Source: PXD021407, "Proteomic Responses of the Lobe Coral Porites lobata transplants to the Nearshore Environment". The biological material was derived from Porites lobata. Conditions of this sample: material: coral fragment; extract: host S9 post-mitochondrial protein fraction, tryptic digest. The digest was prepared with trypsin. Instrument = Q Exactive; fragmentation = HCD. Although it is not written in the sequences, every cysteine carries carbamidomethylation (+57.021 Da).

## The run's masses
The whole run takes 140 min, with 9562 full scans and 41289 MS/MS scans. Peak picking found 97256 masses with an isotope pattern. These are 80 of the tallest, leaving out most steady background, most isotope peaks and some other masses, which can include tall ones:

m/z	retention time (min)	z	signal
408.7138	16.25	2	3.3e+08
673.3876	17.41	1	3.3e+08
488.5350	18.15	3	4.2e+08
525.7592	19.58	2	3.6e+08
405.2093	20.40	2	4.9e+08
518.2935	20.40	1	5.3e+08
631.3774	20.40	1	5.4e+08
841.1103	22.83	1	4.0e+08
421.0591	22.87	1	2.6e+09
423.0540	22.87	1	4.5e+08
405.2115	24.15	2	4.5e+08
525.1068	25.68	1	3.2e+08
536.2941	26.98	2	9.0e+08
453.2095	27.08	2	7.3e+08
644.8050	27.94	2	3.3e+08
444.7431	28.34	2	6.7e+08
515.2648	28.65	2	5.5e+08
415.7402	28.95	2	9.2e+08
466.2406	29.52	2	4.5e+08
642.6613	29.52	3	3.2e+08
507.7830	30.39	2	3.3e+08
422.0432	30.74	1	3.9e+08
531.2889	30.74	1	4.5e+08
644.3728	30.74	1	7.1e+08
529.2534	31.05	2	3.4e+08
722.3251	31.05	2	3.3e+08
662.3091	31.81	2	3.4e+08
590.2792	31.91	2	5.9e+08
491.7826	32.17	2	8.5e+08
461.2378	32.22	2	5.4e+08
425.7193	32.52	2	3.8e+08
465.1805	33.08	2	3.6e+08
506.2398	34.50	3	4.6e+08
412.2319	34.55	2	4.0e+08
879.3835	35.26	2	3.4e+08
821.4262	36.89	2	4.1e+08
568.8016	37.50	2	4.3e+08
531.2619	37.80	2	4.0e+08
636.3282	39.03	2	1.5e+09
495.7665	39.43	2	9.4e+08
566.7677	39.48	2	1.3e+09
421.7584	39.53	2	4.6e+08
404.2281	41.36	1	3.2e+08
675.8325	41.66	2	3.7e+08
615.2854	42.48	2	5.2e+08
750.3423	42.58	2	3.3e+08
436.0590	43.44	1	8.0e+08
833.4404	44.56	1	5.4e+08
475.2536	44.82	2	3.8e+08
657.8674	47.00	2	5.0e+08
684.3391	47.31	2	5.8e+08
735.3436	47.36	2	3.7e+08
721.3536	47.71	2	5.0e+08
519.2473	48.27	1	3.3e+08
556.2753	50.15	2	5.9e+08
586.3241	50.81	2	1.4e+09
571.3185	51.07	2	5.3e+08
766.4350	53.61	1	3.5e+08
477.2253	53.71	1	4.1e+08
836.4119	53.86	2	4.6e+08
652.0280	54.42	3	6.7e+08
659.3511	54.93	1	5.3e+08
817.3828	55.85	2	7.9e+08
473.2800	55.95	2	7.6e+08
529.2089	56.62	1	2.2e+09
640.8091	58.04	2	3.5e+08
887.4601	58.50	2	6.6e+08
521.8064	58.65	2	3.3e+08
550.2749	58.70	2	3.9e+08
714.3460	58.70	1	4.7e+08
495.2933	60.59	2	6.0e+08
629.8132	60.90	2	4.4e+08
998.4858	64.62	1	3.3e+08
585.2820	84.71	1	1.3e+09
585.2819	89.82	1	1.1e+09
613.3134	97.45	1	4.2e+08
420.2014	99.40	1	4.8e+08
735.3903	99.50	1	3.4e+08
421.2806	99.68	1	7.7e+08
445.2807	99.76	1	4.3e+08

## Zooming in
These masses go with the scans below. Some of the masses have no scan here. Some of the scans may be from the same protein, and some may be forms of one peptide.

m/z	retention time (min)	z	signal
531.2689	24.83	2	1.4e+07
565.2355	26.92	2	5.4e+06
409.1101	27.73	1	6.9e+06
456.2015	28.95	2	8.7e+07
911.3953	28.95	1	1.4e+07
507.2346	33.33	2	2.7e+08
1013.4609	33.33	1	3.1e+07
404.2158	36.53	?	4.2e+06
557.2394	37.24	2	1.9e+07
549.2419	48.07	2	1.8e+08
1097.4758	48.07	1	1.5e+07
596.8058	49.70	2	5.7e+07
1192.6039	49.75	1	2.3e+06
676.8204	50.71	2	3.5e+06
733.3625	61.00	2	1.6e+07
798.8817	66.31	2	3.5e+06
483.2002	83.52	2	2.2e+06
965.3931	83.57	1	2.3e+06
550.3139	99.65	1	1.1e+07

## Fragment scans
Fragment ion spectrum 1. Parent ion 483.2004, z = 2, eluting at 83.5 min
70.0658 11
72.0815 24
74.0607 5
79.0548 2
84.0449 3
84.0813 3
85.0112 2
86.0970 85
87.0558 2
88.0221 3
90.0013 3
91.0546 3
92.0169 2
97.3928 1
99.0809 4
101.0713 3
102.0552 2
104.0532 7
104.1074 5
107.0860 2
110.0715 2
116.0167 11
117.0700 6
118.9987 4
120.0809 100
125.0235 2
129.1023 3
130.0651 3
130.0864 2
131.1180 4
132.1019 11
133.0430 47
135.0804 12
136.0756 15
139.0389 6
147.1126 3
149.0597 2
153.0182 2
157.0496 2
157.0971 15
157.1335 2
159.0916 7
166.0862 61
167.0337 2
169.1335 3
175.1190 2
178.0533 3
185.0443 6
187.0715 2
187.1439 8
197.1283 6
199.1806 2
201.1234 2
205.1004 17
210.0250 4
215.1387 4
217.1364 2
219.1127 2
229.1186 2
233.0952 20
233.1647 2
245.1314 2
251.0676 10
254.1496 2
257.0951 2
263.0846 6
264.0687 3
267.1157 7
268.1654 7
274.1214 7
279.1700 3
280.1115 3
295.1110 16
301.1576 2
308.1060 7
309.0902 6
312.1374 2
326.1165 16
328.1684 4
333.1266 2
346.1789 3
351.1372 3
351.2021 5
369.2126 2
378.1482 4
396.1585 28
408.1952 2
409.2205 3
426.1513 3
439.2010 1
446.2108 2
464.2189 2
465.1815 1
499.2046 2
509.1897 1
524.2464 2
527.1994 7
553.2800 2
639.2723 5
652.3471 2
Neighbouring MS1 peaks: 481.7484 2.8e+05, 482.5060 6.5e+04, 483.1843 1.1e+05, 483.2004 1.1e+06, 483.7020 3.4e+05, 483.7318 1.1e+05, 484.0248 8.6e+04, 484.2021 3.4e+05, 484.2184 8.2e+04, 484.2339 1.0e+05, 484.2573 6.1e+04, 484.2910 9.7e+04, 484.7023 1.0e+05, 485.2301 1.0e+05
Fragment ions: 166.0862 -> y1, 326.1165 -> y2, 439.2010 -> y3, 233.0952 -> b2, 396.1585 -> b3, 527.1994 -> b4, 308.1060 -> y2-H2O, 378.1482 -> b3-H2O, 509.1897 -> b4-H2O, 74.0607 -> a1, 205.1004 -> a2, 499.2046 -> a4, 217.1364 -> internal ML-CO, 245.1314 -> internal ML, 267.1157 -> internal MY-CO, 274.1214 -> internal LC, 295.1110 -> internal MY, 408.1952 -> internal YML, 426.1513 -> internal MYM, 86.0970 -> Imm-L/I, 104.0532 -> Imm-M, 120.0809 -> Imm-F, 133.0430 -> Imm-C(cam), 136.0756 -> Imm-Y
Possible identities:
  TMYMLCF, fairly confident

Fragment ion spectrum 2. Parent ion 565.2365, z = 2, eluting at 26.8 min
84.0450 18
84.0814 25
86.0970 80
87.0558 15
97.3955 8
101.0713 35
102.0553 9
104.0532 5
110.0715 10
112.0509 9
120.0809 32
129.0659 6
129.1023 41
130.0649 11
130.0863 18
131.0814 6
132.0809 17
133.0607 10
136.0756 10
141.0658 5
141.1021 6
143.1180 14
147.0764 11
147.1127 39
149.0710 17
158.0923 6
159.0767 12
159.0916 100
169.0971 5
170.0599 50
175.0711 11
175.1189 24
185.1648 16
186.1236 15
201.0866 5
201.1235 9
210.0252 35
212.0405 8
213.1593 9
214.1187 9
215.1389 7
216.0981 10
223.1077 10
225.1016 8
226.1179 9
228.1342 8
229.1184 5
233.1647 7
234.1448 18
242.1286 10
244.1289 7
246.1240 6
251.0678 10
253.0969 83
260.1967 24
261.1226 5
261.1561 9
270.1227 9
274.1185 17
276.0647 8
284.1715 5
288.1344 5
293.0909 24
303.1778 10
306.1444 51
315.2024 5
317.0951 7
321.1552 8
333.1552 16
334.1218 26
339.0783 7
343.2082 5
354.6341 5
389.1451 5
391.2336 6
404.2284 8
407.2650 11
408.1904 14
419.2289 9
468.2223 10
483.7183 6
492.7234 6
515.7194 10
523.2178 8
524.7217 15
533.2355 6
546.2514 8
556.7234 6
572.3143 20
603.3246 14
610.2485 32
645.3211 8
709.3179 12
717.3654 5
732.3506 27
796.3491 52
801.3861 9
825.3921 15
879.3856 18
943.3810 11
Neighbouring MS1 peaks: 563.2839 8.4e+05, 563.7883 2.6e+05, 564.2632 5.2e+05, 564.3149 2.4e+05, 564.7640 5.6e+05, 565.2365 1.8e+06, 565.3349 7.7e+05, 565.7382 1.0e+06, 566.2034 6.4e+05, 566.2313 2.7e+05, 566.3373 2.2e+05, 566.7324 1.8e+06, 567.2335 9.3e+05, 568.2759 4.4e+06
Fragment ions: 147.1127 -> y1, 261.1561 -> y2, 408.1904 -> y3, 523.2178 -> y4, 610.2485 -> y5, 709.3179 -> y6, 796.3491 -> y7, 943.3810 -> y8, 334.1218 -> b2, 129.1023 -> y1-H2O, 130.0863 -> y1-NH3, 244.1289 -> y2-NH3, 546.2514 -> y5-CH4SO, 645.3211 -> y6-CH4SO, 732.3506 -> y7-CH4SO, 879.3856 -> y8-CH4SO, 270.1227 -> b2-CH4SO, 533.2355 -> prec-CH4SO++, 556.7234 -> prec-NH3++, 84.0814 -> Imm-K-NH3, 87.0558 -> Imm-N, 104.0532 -> Imm-M, 159.0916 -> Imm-W
Possible identities:
  WM(+15.99)SVSDM(+15.99)NK, confident

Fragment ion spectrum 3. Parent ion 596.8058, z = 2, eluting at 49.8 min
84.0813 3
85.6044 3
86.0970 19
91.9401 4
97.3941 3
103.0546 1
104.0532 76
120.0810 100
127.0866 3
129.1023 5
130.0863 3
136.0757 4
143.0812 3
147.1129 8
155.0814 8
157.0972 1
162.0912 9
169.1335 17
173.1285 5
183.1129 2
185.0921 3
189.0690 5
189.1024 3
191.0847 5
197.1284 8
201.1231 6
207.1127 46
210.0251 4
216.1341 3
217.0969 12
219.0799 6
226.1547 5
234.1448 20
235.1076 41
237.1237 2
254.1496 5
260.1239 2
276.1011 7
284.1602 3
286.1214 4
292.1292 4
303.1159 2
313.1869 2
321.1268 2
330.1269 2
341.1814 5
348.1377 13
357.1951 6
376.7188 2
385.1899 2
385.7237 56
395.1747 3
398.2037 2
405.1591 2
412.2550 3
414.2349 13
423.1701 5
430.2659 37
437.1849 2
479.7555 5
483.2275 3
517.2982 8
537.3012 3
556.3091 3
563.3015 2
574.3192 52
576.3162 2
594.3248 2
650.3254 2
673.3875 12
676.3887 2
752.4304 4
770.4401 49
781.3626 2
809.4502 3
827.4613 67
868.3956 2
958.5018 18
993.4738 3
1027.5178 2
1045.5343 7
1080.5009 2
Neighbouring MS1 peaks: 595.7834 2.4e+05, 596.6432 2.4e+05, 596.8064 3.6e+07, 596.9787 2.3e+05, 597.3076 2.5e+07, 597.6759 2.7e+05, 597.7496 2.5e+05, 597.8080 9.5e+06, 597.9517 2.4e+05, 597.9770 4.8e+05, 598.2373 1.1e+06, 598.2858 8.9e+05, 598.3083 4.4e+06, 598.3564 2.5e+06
Fragment ions: 147.1129 -> y1, 234.1448 -> y2, 430.2659 -> y4, 517.2982 -> y5, 574.3192 -> y6, 673.3875 -> y7, 770.4401 -> y8, 385.7237 -> y8++, 827.4613 -> y9, 414.2349 -> y9++, 958.5018 -> y10, 479.7555 -> y10++, 1045.5343 -> y11, 235.1076 -> b2, 423.1701 -> b4, 129.1023 -> y1-H2O, 130.0863 -> y1-NH3, 216.1341 -> y2-H2O, 412.2550 -> y4-H2O, 556.3091 -> y6-H2O, 752.4304 -> y8-H2O, 376.7188 -> y8-H2O++, 809.4502 -> y9-H2O, 1027.5178 -> y11-H2O, 217.0969 -> b2-H2O, 348.1377 -> b3-H2O, 405.1591 -> b4-H2O, 207.1127 -> a2, 395.1747 -> a4, 127.0866 -> internal GP-CO, 155.0814 -> internal GP, 157.0972 -> internal VG, 169.1335 -> internal PV-CO, 185.0921 -> internal SP, 189.0690 -> internal MG, 191.0847 -> internal SM-CO, 197.1284 -> internal PV, 219.0799 -> internal SM, 254.1496 -> internal GPV, 276.1011 -> internal SMG, 284.1602 -> internal SPV, 286.1214 -> internal MGP, 341.1814 -> internal PVGS, 385.1899 -> internal MGPV, 537.3012 -> internal PVGSPV, 84.0813 -> Imm-K-NH3, 104.0532 -> Imm-M, 120.0810 -> Imm-F
Possible identities:
  FSMGPVGSPVSK, confident

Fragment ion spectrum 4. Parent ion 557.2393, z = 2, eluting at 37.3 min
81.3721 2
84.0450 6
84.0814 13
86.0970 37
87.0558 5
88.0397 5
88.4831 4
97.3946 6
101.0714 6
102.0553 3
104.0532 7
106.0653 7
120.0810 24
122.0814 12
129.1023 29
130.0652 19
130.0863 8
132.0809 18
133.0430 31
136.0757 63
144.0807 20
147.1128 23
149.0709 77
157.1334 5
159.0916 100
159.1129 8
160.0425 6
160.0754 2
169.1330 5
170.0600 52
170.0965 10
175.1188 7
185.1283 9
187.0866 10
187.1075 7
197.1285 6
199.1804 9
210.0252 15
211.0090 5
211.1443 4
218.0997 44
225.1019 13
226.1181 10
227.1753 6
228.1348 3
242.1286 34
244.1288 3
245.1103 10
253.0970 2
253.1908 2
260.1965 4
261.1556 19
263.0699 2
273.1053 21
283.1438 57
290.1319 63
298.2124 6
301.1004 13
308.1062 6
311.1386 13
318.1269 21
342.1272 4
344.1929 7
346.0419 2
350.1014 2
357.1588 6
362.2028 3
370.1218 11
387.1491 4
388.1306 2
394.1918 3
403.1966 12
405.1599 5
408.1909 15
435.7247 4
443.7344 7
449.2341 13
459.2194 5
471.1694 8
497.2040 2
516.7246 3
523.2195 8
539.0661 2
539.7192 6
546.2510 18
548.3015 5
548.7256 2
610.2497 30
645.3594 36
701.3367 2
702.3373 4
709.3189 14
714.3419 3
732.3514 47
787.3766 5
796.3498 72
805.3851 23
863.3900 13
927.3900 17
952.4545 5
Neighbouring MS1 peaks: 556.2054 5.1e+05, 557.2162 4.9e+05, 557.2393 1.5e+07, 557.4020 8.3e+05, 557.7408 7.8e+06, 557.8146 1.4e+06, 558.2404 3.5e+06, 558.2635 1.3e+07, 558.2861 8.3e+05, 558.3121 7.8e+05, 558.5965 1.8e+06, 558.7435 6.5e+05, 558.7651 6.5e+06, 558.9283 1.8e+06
Relative to scan 2, the neutral mass is about 15.99 Da lighter. Recurring here: that scan's y1, y2, y3, y4, y5, y6 and y7. Moved by the same mass: that scan's b2 to 318.1269, y8 to 927.3900.
Fragment ions: 147.1128 -> y1, 261.1556 -> y2, 408.1909 -> y3, 523.2195 -> y4, 610.2497 -> y5, 709.3189 -> y6, 796.3498 -> y7, 927.3900 -> y8, 318.1269 -> b2, 405.1599 -> b3, 129.1023 -> y1-H2O, 130.0863 -> y1-NH3, 244.1288 -> y2-NH3, 344.1929 -> y3-CH4SO, 459.2194 -> y4-CH4SO, 546.2510 -> y5-CH4SO, 732.3514 -> y7-CH4SO, 863.3900 -> y8-CH4SO, 387.1491 -> b3-H2O, 290.1319 -> a2, 548.7256 -> prec-NH3++, 350.1014 -> internal SDM(+15.99), 84.0814 -> Imm-K-NH3, 87.0558 -> Imm-N, 88.0397 -> Imm-D, 104.0532 -> Imm-M, 159.0916 -> Imm-W
Possible identities:
  WMSVSDM(+15.99)NK, confident

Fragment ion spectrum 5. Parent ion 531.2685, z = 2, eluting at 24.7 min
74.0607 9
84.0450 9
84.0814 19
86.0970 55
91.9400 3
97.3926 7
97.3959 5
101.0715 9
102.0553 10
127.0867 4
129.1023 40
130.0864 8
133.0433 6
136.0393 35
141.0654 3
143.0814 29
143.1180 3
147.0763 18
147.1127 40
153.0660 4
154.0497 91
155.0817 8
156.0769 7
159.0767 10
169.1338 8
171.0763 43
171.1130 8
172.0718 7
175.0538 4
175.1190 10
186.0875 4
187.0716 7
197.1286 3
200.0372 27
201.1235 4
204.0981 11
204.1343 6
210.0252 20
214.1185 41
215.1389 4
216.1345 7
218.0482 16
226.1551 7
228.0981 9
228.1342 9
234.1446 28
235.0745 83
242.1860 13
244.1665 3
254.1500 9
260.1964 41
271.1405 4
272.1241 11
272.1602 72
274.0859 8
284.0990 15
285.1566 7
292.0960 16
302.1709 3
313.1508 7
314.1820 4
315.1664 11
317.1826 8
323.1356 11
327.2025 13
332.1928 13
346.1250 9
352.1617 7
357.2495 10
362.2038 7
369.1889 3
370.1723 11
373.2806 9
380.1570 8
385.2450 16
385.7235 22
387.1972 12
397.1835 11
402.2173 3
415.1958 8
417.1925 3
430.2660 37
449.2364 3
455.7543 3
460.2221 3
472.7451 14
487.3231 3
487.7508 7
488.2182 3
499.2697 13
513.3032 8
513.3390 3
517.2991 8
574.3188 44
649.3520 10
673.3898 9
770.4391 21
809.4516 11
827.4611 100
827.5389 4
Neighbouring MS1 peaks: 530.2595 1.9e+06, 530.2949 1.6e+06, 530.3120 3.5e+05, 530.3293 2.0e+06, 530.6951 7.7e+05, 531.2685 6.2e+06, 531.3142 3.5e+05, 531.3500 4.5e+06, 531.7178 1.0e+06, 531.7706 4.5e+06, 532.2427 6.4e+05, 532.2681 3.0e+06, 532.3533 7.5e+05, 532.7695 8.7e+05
Compared with scan 3, the neutral mass is about 131.07 Da lighter. Shared peaks include scan 3's y2, y4, y5, y6, y7, y8, y8++ and y9. Shifted by that mass: that scan's b4 to 292.0960 (b3 here).
Fragment ions: 147.1127 -> y1, 234.1446 -> y2, 430.2660 -> y4, 517.2991 -> y5, 574.3188 -> y6, 673.3898 -> y7, 770.4391 -> y8, 385.7235 -> y8++, 827.4611 -> y9, 487.7508 -> y10++, 235.0745 -> b2, 292.0960 -> b3, 488.2182 -> b5, 129.1023 -> y1-H2O, 130.0864 -> y1-NH3, 216.1345 -> y2-H2O, 809.4516 -> y9-H2O, 455.7543 -> y10-CH4SO++, 171.0763 -> b2-CH4SO, 228.0981 -> b3-CH4SO, 274.0859 -> b3-H2O, 460.2221 -> a5, 499.2697 -> prec-CH4SO++, 254.1500 -> internal GPV, 84.0814 -> Imm-K-NH3
Possible identities:
  SM(+15.99)GPVGSPVSK, confident

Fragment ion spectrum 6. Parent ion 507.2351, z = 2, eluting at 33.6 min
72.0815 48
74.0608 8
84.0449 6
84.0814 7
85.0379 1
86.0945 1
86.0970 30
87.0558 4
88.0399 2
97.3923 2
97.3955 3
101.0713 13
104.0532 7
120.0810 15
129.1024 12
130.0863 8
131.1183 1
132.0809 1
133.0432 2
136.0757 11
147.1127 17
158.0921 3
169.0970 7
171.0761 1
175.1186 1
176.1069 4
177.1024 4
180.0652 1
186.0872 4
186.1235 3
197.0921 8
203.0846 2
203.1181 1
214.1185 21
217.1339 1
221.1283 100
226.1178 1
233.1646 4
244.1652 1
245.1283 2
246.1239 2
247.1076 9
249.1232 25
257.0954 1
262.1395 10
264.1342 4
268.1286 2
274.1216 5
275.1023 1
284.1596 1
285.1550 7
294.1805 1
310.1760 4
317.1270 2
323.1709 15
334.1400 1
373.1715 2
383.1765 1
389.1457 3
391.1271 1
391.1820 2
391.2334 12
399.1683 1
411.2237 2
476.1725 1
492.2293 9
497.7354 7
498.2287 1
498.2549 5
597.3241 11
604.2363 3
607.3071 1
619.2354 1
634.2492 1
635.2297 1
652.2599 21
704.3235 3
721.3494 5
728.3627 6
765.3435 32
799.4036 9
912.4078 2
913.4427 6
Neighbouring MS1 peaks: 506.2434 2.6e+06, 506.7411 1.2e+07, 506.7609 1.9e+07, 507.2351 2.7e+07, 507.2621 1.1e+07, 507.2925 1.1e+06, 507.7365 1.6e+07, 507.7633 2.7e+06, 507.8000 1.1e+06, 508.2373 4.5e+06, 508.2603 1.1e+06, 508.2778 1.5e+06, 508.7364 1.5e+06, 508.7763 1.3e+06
Fragment ions: 147.1127 -> y1, 262.1395 -> y2, 391.1820 -> y3, 492.2293 -> y4, 652.2599 -> y5, 765.3435 -> y6, 383.1765 -> y6++, 912.4078 -> y7, 249.1232 -> b2, 129.1024 -> y1-H2O, 130.0863 -> y1-NH3, 373.1715 -> y3-H2O, 634.2492 -> y5-H2O, 635.2297 -> y5-NH3, 74.0608 -> a1, 221.1283 -> a2, 498.2287 -> prec-H2O++, 274.1216 -> internal IC, 391.1271 -> internal CTE, 84.0449 -> Imm-E-H2O, 84.0814 -> Imm-K-NH3, 86.0970 -> Imm-L/I, 88.0399 -> Imm-D, 120.0810 -> Imm-F, 133.0432 -> Imm-C(cam)
Possible identities:
  TFICTEDK, confident

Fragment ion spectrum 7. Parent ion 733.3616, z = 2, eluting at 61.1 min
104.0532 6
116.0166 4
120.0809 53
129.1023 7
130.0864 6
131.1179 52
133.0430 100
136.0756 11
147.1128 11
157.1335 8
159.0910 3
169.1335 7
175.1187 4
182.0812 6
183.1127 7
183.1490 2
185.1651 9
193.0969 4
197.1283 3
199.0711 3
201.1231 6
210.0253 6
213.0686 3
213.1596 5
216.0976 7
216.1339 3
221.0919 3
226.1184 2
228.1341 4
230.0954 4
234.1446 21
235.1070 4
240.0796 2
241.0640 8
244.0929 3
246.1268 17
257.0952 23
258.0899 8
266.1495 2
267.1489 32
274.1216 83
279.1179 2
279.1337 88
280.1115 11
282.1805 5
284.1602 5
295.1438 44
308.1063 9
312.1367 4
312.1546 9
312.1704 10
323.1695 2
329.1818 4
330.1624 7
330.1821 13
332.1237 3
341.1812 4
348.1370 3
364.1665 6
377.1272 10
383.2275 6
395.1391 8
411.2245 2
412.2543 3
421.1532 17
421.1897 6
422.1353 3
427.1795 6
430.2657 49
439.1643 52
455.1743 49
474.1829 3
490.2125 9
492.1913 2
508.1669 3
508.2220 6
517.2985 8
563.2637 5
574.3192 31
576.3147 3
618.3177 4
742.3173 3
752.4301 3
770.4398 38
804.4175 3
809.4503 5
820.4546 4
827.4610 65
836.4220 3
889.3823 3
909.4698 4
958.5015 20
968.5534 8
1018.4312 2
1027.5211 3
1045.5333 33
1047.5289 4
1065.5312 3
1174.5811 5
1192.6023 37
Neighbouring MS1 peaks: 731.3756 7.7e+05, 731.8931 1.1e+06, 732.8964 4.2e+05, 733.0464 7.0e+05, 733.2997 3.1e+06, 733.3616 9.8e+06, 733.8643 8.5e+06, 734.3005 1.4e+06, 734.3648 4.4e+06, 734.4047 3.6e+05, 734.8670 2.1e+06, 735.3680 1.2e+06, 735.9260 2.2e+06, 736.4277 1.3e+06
Compared with scan 3, this peptide measures about 273.11 Da heavier. Recurring here: that scan's y2, y4, y5, y6, y8, y9, y10 and y11. Shifted by that mass: that scan's b2 to 508.2220 (b4 here).
Fragment ions: 147.1128 -> y1, 234.1446 -> y2, 430.2657 -> y4, 517.2985 -> y5, 574.3192 -> y6, 770.4398 -> y8, 827.4610 -> y9, 958.5015 -> y10, 1045.5333 -> y11, 1192.6023 -> y12, 274.1216 -> b2, 421.1897 -> b3, 508.2220 -> b4, 129.1023 -> y1-H2O, 130.0864 -> y1-NH3, 216.1339 -> y2-H2O, 412.2543 -> y4-H2O, 752.4301 -> y8-H2O, 809.4503 -> y9-H2O, 1027.5211 -> y11-H2O, 1174.5811 -> y12-H2O, 490.2125 -> b4-H2O, 246.1268 -> a2, 266.1495 -> internal SPV-H2O, 284.1602 -> internal SPV, 341.1812 -> internal PVGS, 377.1272 -> internal CFS-H2O, 395.1391 -> internal CFS, 104.0532 -> Imm-M, 120.0809 -> Imm-F, 133.0430 -> Imm-C(cam)
Possible identities:
  LCFSMGPVGSPVSK, confident

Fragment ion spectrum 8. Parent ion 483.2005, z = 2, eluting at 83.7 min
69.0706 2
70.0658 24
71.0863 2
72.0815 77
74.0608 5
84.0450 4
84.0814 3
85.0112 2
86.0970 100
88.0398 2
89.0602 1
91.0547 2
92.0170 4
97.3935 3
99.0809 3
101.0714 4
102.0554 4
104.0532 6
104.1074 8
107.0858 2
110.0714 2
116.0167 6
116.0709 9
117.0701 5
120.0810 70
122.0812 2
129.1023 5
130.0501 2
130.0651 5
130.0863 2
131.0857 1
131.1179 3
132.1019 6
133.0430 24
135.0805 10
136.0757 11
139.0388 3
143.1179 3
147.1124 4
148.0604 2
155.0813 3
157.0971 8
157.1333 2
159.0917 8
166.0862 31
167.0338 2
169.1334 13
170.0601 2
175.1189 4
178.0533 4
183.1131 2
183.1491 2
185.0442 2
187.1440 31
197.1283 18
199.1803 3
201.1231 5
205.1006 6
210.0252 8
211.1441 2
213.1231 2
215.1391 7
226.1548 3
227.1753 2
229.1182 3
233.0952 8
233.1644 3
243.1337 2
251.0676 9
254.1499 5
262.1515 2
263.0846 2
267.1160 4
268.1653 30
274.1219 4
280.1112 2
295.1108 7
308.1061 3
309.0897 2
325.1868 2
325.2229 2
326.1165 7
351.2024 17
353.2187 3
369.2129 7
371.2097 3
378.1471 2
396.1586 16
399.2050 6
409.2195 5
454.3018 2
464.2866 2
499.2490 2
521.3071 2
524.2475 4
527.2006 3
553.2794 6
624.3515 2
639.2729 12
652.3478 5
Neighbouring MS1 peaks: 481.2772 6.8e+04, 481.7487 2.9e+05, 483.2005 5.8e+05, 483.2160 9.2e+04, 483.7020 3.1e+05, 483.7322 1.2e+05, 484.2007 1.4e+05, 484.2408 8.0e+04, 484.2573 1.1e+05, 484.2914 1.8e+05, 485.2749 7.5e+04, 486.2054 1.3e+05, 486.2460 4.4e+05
Fragment ions: 166.0862 -> y1, 326.1165 -> y2, 233.0952 -> b2, 396.1586 -> b3, 527.2006 -> b4, 308.1061 -> y2-H2O, 378.1471 -> b3-H2O, 74.0608 -> a1, 205.1006 -> a2, 86.0970 -> Imm-L/I, 104.0532 -> Imm-M, 120.0810 -> Imm-F, 133.0430 -> Imm-C(cam), 136.0757 -> Imm-Y
Possible identities:
  TMYMLCF, doubtful

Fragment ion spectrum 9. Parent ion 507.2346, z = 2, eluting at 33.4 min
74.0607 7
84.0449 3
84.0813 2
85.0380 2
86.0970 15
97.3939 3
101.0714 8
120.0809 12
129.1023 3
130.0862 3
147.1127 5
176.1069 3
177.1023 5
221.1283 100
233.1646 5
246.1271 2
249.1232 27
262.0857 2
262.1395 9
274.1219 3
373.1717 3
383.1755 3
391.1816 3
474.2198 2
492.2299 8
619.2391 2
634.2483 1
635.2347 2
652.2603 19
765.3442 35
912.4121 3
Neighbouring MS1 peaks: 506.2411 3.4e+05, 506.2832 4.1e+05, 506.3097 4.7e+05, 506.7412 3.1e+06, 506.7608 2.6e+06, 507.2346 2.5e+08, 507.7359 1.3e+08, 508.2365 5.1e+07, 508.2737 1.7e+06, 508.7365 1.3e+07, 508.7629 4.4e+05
Same precursor as scan 6 and at about the same time. Shared peaks include scan 6's y1, y2, y3, y4, y5, y6, y6++ and y7.
Fragment ions: 147.1127 -> y1, 262.1395 -> y2, 391.1816 -> y3, 492.2299 -> y4, 652.2603 -> y5, 765.3442 -> y6, 383.1755 -> y6++, 912.4121 -> y7, 249.1232 -> b2, 129.1023 -> y1-H2O, 130.0862 -> y1-NH3, 373.1717 -> y3-H2O, 474.2198 -> y4-H2O, 634.2483 -> y5-H2O, 635.2347 -> y5-NH3, 74.0607 -> a1, 221.1283 -> a2, 246.1271 -> internal IC-CO, 262.0857 -> internal CT, 274.1219 -> internal IC, 84.0449 -> Imm-E-H2O, 84.0813 -> Imm-K-NH3, 86.0970 -> Imm-L/I, 120.0809 -> Imm-F
Possible identities:
  TFICTEDK, confident

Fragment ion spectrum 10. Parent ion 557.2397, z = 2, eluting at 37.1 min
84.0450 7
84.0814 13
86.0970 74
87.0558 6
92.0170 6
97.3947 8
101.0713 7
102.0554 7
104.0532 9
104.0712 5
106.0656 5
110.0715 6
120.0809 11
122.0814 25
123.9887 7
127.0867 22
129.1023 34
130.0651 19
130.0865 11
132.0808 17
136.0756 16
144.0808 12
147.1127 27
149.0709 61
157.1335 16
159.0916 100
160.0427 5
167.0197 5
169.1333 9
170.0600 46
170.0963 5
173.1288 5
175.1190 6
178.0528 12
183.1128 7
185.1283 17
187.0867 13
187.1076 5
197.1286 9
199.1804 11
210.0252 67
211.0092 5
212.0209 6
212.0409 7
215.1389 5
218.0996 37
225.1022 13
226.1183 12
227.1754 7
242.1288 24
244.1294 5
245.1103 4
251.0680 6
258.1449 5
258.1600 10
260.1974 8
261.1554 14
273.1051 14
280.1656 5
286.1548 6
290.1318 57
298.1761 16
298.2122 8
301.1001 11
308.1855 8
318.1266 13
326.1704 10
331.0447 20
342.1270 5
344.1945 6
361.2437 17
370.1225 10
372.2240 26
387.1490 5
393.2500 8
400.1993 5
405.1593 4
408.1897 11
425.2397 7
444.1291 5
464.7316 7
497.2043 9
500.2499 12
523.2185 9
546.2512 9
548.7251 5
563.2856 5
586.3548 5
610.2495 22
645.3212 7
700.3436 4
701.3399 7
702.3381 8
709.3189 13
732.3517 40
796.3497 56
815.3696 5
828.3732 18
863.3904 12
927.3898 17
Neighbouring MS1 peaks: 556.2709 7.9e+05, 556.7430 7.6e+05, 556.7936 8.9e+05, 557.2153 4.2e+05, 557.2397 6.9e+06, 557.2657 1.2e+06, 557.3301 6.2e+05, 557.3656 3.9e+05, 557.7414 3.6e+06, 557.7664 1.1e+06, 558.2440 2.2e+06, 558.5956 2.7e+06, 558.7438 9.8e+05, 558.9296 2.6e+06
The same precursor as scan 4 and at about the same time. Recurring here: that scan's y1, y2, y3, y4, y5, y6, y7 and y8.
Fragment ions: 147.1127 -> y1, 261.1554 -> y2, 408.1897 -> y3, 523.2185 -> y4, 610.2495 -> y5, 709.3189 -> y6, 796.3497 -> y7, 927.3898 -> y8, 318.1266 -> b2, 405.1593 -> b3, 129.1023 -> y1-H2O, 130.0865 -> y1-NH3, 244.1294 -> y2-NH3, 344.1945 -> y3-CH4SO, 546.2512 -> y5-CH4SO, 645.3212 -> y6-CH4SO, 732.3517 -> y7-CH4SO, 863.3904 -> y8-CH4SO, 387.1490 -> b3-H2O, 290.1318 -> a2, 548.7251 -> prec-NH3++, 84.0814 -> Imm-K-NH3, 87.0558 -> Imm-N, 104.0532 -> Imm-M, 159.0916 -> Imm-W
Possible identities:
  WMSVSDM(+15.99)NK, confident

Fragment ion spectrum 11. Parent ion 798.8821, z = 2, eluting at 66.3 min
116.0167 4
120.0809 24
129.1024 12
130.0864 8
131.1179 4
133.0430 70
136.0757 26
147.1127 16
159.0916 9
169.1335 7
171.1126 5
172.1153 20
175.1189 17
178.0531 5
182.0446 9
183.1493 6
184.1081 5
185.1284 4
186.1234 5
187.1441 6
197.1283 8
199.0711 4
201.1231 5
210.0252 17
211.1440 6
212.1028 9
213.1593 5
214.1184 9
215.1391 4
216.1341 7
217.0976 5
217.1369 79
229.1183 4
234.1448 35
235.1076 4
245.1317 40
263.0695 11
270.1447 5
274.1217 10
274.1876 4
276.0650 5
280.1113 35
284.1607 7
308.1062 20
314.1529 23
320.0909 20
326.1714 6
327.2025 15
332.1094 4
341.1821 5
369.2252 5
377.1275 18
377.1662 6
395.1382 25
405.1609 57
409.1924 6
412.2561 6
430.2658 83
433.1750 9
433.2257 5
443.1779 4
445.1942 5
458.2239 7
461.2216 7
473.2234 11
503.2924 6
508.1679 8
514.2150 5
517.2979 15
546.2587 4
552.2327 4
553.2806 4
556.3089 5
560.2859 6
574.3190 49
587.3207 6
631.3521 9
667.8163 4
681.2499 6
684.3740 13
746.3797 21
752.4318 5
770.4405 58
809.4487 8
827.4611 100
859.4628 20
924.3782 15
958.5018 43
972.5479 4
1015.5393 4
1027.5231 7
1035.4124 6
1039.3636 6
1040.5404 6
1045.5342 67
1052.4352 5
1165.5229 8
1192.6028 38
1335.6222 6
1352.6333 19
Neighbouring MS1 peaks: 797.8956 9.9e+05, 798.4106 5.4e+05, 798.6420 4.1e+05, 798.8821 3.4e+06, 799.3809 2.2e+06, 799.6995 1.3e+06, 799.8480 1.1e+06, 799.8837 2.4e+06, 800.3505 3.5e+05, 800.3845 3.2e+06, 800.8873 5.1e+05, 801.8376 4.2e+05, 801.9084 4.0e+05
Against scan 7, this peptide measures about 131.04 Da heavier. The peaks in common include scan 7's y4, y5, y6, y8, y9, y10, y11 and y12. Shifted by that mass: that scan's b2 to 405.1609 (b3 here), b3 to 552.2327 (b4 here).
Fragment ions: 147.1127 -> y1, 234.1448 -> y2, 430.2658 -> y4, 517.2979 -> y5, 574.3190 -> y6, 770.4405 -> y8, 827.4611 -> y9, 958.5018 -> y10, 1045.5342 -> y11, 1192.6028 -> y12, 1352.6333 -> y13, 245.1317 -> b2, 405.1609 -> b3, 552.2327 -> b4, 924.3782 -> b8, 129.1024 -> y1-H2O, 130.0864 -> y1-NH3, 216.1341 -> y2-H2O, 412.2561 -> y4-H2O, 556.3089 -> y6-H2O, 752.4318 -> y8-H2O, 809.4487 -> y9-H2O, 1027.5231 -> y11-H2O, 667.8163 -> y13-H2O++, 217.1369 -> a2, 377.1662 -> a3, 169.1335 -> internal PV-CO, 197.1283 -> internal PV, 217.0976 -> internal FS-H2O, 235.1076 -> internal FS, 274.1217 -> internal LC, 280.1113 -> internal CF-CO, 284.1607 -> internal SPV, 308.1062 -> internal CF, 341.1821 -> internal PVGS, 377.1275 -> internal CFS-H2O, 395.1382 -> internal CFS, 120.0809 -> Imm-F, 133.0430 -> Imm-C(cam)
Possible identities:
  MLCFSMGPVGSPVSK, confident

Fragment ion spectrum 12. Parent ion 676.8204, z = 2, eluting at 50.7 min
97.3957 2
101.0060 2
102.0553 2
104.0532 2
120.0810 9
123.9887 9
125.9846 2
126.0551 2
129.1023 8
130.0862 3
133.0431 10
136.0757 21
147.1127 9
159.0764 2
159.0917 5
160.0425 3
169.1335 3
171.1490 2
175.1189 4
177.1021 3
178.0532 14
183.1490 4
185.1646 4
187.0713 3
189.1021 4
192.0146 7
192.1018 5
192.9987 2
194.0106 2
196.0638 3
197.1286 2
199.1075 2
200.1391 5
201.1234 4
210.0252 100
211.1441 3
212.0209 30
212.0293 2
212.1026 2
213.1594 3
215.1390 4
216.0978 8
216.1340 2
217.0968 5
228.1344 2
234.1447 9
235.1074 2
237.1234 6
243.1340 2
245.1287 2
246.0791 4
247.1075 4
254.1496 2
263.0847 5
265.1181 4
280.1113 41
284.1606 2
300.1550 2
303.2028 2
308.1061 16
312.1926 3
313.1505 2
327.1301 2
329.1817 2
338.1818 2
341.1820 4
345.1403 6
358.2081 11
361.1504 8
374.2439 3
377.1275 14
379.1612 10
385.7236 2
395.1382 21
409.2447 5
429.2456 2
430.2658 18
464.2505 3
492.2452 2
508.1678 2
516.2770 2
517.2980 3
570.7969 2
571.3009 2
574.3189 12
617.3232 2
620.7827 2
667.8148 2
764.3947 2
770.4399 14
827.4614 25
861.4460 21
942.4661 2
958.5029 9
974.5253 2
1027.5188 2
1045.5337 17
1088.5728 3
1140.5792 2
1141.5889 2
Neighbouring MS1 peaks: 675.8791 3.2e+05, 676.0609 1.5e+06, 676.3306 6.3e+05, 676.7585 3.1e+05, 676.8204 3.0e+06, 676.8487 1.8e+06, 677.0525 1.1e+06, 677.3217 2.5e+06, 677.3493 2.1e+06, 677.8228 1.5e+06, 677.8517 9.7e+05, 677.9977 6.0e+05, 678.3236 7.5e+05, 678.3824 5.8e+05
Compared with scan 7, the neutral mass is about 113.08 Da lighter. The peaks in common include that scan's y2, y4, y5, y6, y8, y9, y10 and y11. Shifted by that mass: scan 7's b3 to 308.1061 (b2 here), b4 to 395.1382 (b3 here).
Fragment ions: 147.1127 -> y1, 234.1447 -> y2, 430.2658 -> y4, 517.2980 -> y5, 574.3189 -> y6, 770.4399 -> y8, 385.7236 -> y8++, 827.4614 -> y9, 958.5029 -> y10, 1045.5337 -> y11, 308.1061 -> b2, 395.1382 -> b3, 129.1023 -> y1-H2O, 130.0862 -> y1-NH3, 216.1340 -> y2-H2O, 1027.5188 -> y11-H2O, 377.1275 -> b3-H2O, 508.1678 -> b4-H2O, 133.0431 -> a1, 280.1113 -> a2, 667.8148 -> prec-H2O++, 254.1496 -> internal GPV, 284.1606 -> internal SPV, 341.1820 -> internal PVGS, 104.0532 -> Imm-M, 120.0810 -> Imm-F
Possible identities:
  CFSMGPVGSPVSK, confident

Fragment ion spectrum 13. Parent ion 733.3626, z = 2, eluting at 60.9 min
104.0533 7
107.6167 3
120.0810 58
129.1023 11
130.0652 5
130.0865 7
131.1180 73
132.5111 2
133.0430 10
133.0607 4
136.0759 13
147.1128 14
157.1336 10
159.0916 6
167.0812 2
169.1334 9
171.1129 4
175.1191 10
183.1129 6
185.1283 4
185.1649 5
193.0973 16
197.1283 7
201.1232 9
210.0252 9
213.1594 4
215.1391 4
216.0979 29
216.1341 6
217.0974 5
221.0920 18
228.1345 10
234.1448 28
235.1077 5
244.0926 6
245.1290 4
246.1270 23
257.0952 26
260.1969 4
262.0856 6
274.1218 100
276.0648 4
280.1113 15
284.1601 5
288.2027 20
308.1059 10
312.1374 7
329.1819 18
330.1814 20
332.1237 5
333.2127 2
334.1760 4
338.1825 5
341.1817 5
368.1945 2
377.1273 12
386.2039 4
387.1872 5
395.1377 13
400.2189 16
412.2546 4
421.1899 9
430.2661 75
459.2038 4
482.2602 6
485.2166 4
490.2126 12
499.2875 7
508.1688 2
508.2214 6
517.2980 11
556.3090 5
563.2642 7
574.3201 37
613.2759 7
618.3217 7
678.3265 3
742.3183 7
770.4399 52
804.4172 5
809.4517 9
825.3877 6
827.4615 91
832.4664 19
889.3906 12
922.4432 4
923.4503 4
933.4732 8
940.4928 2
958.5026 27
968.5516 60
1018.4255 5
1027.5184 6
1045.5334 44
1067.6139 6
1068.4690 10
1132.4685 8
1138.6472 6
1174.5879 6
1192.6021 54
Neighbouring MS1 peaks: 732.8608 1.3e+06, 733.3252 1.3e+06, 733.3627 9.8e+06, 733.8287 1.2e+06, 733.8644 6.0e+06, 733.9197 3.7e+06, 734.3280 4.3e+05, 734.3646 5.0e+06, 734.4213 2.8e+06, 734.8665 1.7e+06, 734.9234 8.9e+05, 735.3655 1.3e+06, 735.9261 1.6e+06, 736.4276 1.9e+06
Same precursor as scan 7 and at about the same time. Shared peaks include scan 7's y4, y5, y6, y8, y9, y10, y11 and y12.
Fragment ions: 147.1128 -> y1, 234.1448 -> y2, 333.2127 -> y3, 430.2661 -> y4, 517.2980 -> y5, 574.3201 -> y6, 770.4399 -> y8, 827.4615 -> y9, 958.5026 -> y10, 1045.5334 -> y11, 1192.6021 -> y12, 274.1218 -> b2, 421.1899 -> b3, 508.2214 -> b4, 129.1023 -> y1-H2O, 130.0865 -> y1-NH3, 216.1341 -> y2-H2O, 412.2546 -> y4-H2O, 499.2875 -> y5-H2O, 556.3090 -> y6-H2O, 809.4517 -> y9-H2O, 940.4928 -> y10-H2O, 1027.5184 -> y11-H2O, 1174.5879 -> y12-H2O, 490.2126 -> b4-H2O, 246.1270 -> a2, 169.1334 -> internal PV-CO, 197.1283 -> internal PV, 217.0974 -> internal FS-H2O, 235.1077 -> internal FS, 280.1113 -> internal CF-CO, 284.1601 -> internal SPV, 308.1059 -> internal CF, 341.1817 -> internal PVGS, 377.1273 -> internal CFS-H2O, 395.1377 -> internal CFS, 104.0533 -> Imm-M, 120.0810 -> Imm-F, 133.0430 -> Imm-C(cam)
Possible identities:
  LCFSMGPVGSPVSK, confident

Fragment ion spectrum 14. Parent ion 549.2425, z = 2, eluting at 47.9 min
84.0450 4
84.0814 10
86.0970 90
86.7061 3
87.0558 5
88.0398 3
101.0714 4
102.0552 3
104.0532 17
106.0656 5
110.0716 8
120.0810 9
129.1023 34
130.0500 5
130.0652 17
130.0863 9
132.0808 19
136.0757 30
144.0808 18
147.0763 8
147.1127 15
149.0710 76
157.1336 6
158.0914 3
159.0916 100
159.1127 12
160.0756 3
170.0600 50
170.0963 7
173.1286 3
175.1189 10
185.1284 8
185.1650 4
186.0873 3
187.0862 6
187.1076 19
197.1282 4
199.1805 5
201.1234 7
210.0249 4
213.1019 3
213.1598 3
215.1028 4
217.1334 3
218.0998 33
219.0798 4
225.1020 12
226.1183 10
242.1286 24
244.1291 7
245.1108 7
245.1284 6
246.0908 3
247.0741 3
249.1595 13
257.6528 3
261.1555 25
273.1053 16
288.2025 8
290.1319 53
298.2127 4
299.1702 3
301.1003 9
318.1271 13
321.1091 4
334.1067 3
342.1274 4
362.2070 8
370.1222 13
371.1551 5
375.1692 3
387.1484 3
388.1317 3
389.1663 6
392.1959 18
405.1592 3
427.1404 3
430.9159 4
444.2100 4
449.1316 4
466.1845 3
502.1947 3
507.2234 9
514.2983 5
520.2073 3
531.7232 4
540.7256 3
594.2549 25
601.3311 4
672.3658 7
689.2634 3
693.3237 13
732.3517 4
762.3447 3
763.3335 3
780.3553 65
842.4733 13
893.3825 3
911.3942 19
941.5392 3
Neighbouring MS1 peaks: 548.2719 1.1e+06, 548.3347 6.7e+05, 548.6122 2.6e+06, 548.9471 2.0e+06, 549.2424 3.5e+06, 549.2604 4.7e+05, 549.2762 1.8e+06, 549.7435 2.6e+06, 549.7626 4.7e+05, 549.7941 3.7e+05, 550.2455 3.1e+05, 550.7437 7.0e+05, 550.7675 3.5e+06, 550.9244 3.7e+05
Relative to scan 4, the neutral mass is about 15.99 Da lighter. The peaks in common include that scan's b2, b3, y1 and y2. Moved by the same mass: scan 4's y3 to 392.1959, y4 to 507.2234, y5 to 594.2549, y6 to 693.3237, y7 to 780.3553.
Fragment ions: 147.1127 -> y1, 261.1555 -> y2, 392.1959 -> y3, 507.2234 -> y4, 594.2549 -> y5, 693.3237 -> y6, 780.3553 -> y7, 911.3942 -> y8, 318.1271 -> b2, 405.1592 -> b3, 129.1023 -> y1-H2O, 130.0863 -> y1-NH3, 244.1291 -> y2-NH3, 375.1692 -> y3-NH3, 245.1108 -> y4-H2O++, 762.3447 -> y7-H2O, 763.3335 -> y7-NH3, 893.3825 -> y8-H2O, 387.1484 -> b3-H2O, 290.1319 -> a2, 540.7256 -> prec-NH3++, 334.1067 -> internal SDM, 389.1663 -> internal SVSD, 84.0814 -> Imm-K-NH3, 87.0558 -> Imm-N, 88.0398 -> Imm-D, 104.0532 -> Imm-M, 159.0916 -> Imm-W
Possible identities:
  WMSVSDMNK, confident

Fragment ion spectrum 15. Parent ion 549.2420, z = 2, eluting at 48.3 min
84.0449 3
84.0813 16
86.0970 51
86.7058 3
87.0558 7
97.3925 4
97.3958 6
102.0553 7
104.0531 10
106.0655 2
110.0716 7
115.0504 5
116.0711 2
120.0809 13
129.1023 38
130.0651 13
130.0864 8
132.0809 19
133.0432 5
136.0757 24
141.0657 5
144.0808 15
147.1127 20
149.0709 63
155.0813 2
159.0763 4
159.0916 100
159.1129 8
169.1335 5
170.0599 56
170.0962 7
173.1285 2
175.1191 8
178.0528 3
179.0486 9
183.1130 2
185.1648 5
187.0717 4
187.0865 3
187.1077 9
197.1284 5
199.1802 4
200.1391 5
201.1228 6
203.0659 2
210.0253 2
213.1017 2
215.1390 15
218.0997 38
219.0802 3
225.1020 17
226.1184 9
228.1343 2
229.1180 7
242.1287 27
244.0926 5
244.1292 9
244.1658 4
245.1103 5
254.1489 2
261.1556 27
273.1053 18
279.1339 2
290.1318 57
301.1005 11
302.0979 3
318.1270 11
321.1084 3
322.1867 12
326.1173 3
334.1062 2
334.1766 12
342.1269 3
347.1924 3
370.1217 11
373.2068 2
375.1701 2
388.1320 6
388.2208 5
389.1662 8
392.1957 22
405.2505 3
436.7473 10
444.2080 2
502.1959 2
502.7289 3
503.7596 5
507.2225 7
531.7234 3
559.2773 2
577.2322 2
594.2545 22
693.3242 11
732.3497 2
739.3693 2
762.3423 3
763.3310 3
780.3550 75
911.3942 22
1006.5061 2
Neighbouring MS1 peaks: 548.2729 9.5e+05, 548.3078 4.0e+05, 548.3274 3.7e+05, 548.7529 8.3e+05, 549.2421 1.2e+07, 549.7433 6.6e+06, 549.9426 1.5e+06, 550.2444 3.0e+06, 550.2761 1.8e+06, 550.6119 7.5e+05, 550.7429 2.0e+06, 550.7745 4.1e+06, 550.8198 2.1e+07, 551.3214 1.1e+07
Same precursor as scan 14 and at about the same time. Recurring here: scan 14's y1, y2, y3, y4, y5, y6, y7 and y8.
Fragment ions: 147.1127 -> y1, 261.1556 -> y2, 392.1957 -> y3, 507.2225 -> y4, 594.2545 -> y5, 693.3242 -> y6, 780.3550 -> y7, 911.3942 -> y8, 318.1270 -> b2, 129.1023 -> y1-H2O, 130.0864 -> y1-NH3, 244.1292 -> y2-NH3, 375.1701 -> y3-NH3, 245.1103 -> y4-H2O++, 577.2322 -> y5-NH3, 762.3423 -> y7-H2O, 763.3310 -> y7-NH3, 290.1318 -> a2, 334.1062 -> internal SDM, 389.1662 -> internal SVSD, 84.0813 -> Imm-K-NH3, 87.0558 -> Imm-N, 104.0531 -> Imm-M, 159.0916 -> Imm-W
Possible identities:
  WMSVSDMNK, confident

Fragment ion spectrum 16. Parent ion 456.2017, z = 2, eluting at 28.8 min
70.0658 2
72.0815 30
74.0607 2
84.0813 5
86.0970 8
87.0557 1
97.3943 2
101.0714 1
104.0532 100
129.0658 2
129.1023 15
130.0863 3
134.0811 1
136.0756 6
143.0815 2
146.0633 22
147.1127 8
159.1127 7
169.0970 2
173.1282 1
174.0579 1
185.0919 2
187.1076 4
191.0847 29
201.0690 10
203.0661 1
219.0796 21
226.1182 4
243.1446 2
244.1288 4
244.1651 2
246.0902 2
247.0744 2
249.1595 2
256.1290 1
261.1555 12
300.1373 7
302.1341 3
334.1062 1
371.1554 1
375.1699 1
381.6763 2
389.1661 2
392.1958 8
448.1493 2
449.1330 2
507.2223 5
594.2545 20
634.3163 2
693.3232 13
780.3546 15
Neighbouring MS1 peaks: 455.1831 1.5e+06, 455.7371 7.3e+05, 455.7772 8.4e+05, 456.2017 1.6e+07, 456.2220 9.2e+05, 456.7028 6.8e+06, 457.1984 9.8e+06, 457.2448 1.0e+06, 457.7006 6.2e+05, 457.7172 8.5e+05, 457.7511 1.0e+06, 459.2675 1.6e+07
Relative to scan 15, the neutral mass is about 186.08 Da lighter. The peaks in common include scan 15's y1, y2, y3, y4, y5, y6 and y7.
Fragment ions: 147.1127 -> y1, 261.1555 -> y2, 392.1958 -> y3, 507.2223 -> y4, 594.2545 -> y5, 693.3232 -> y6, 780.3546 -> y7, 219.0796 -> b2, 129.1023 -> y1-H2O, 130.0863 -> y1-NH3, 243.1446 -> y2-H2O, 244.1288 -> y2-NH3, 375.1699 -> y3-NH3, 381.6763 -> y7-H2O++, 201.0690 -> b2-H2O, 300.1373 -> b3-H2O, 191.0847 -> a2, 159.1127 -> internal SV-CO, 169.0970 -> internal SV-H2O, 187.1076 -> internal SV, 203.0661 -> internal SD, 246.0902 -> internal MN, 247.0744 -> internal DM, 302.1341 -> internal VSD, 334.1062 -> internal SDM, 389.1661 -> internal SVSD, 448.1493 -> internal SDMN, 72.0815 -> Imm-V, 84.0813 -> Imm-K-NH3, 87.0557 -> Imm-N, 104.0532 -> Imm-M
Possible identities:
  MSVSDMNK, confident

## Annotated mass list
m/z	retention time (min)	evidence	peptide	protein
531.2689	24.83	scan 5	SM(+15.99)GPVGSPVSK	phosphoenolpyruvate carboxykinase (GTP) (A0ABN8QBF0)
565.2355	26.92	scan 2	WM(+15.99)SVSDM(+15.99)NK	phosphoenolpyruvate carboxykinase (GTP) (A0ABN8QBF0)
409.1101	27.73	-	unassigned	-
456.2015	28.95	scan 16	MSVSDMNK	phosphoenolpyruvate carboxykinase (GTP) (A0ABN8QBF0)
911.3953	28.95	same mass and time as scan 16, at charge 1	MSVSDMNK	phosphoenolpyruvate carboxykinase (GTP) (A0ABN8QBF0)
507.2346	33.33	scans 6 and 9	TFICTEDK	phosphoenolpyruvate carboxykinase (GTP) (A0ABN8QBF0)
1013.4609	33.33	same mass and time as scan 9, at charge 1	TFICTEDK	phosphoenolpyruvate carboxykinase (GTP) (A0ABN8QBF0)
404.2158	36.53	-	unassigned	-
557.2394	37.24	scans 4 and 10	WMSVSDM(+15.99)NK	phosphoenolpyruvate carboxykinase (GTP) (A0ABN8QBF0)
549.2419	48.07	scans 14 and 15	WMSVSDMNK	phosphoenolpyruvate carboxykinase (GTP) (A0ABN8QBF0)
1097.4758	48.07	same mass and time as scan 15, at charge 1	WMSVSDMNK	phosphoenolpyruvate carboxykinase (GTP) (A0ABN8QBF0)
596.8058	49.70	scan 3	FSMGPVGSPVSK	phosphoenolpyruvate carboxykinase (GTP) (A0ABN8QBF0)
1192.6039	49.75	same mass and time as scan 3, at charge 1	FSMGPVGSPVSK	phosphoenolpyruvate carboxykinase (GTP) (A0ABN8QBF0)
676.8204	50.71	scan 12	CFSMGPVGSPVSK	phosphoenolpyruvate carboxykinase (GTP) (A0ABN8QBF0)
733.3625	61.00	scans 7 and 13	LCFSMGPVGSPVSK	phosphoenolpyruvate carboxykinase (GTP) (A0ABN8QBF0)
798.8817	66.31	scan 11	MLCFSMGPVGSPVSK	phosphoenolpyruvate carboxykinase (GTP) (A0ABN8QBF0)
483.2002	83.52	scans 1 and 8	TMYMLCF	phosphoenolpyruvate carboxykinase (GTP) (A0ABN8QBF0)
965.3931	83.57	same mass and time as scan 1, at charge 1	TMYMLCF	phosphoenolpyruvate carboxykinase (GTP) (A0ABN8QBF0)
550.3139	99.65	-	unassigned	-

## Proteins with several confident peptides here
- Scans 1, 2, 3, 4, 5, 6, 7, 9, 10, 11, 12, 13, 14, 15 and 16: 9 peptides of phosphoenolpyruvate carboxykinase (GTP) (PLOB_00004381, A0ABN8QBF0). These scans cover residues 88-95, 113-121 and 135-152 of its 626 residues. Scan 8 may belong here too.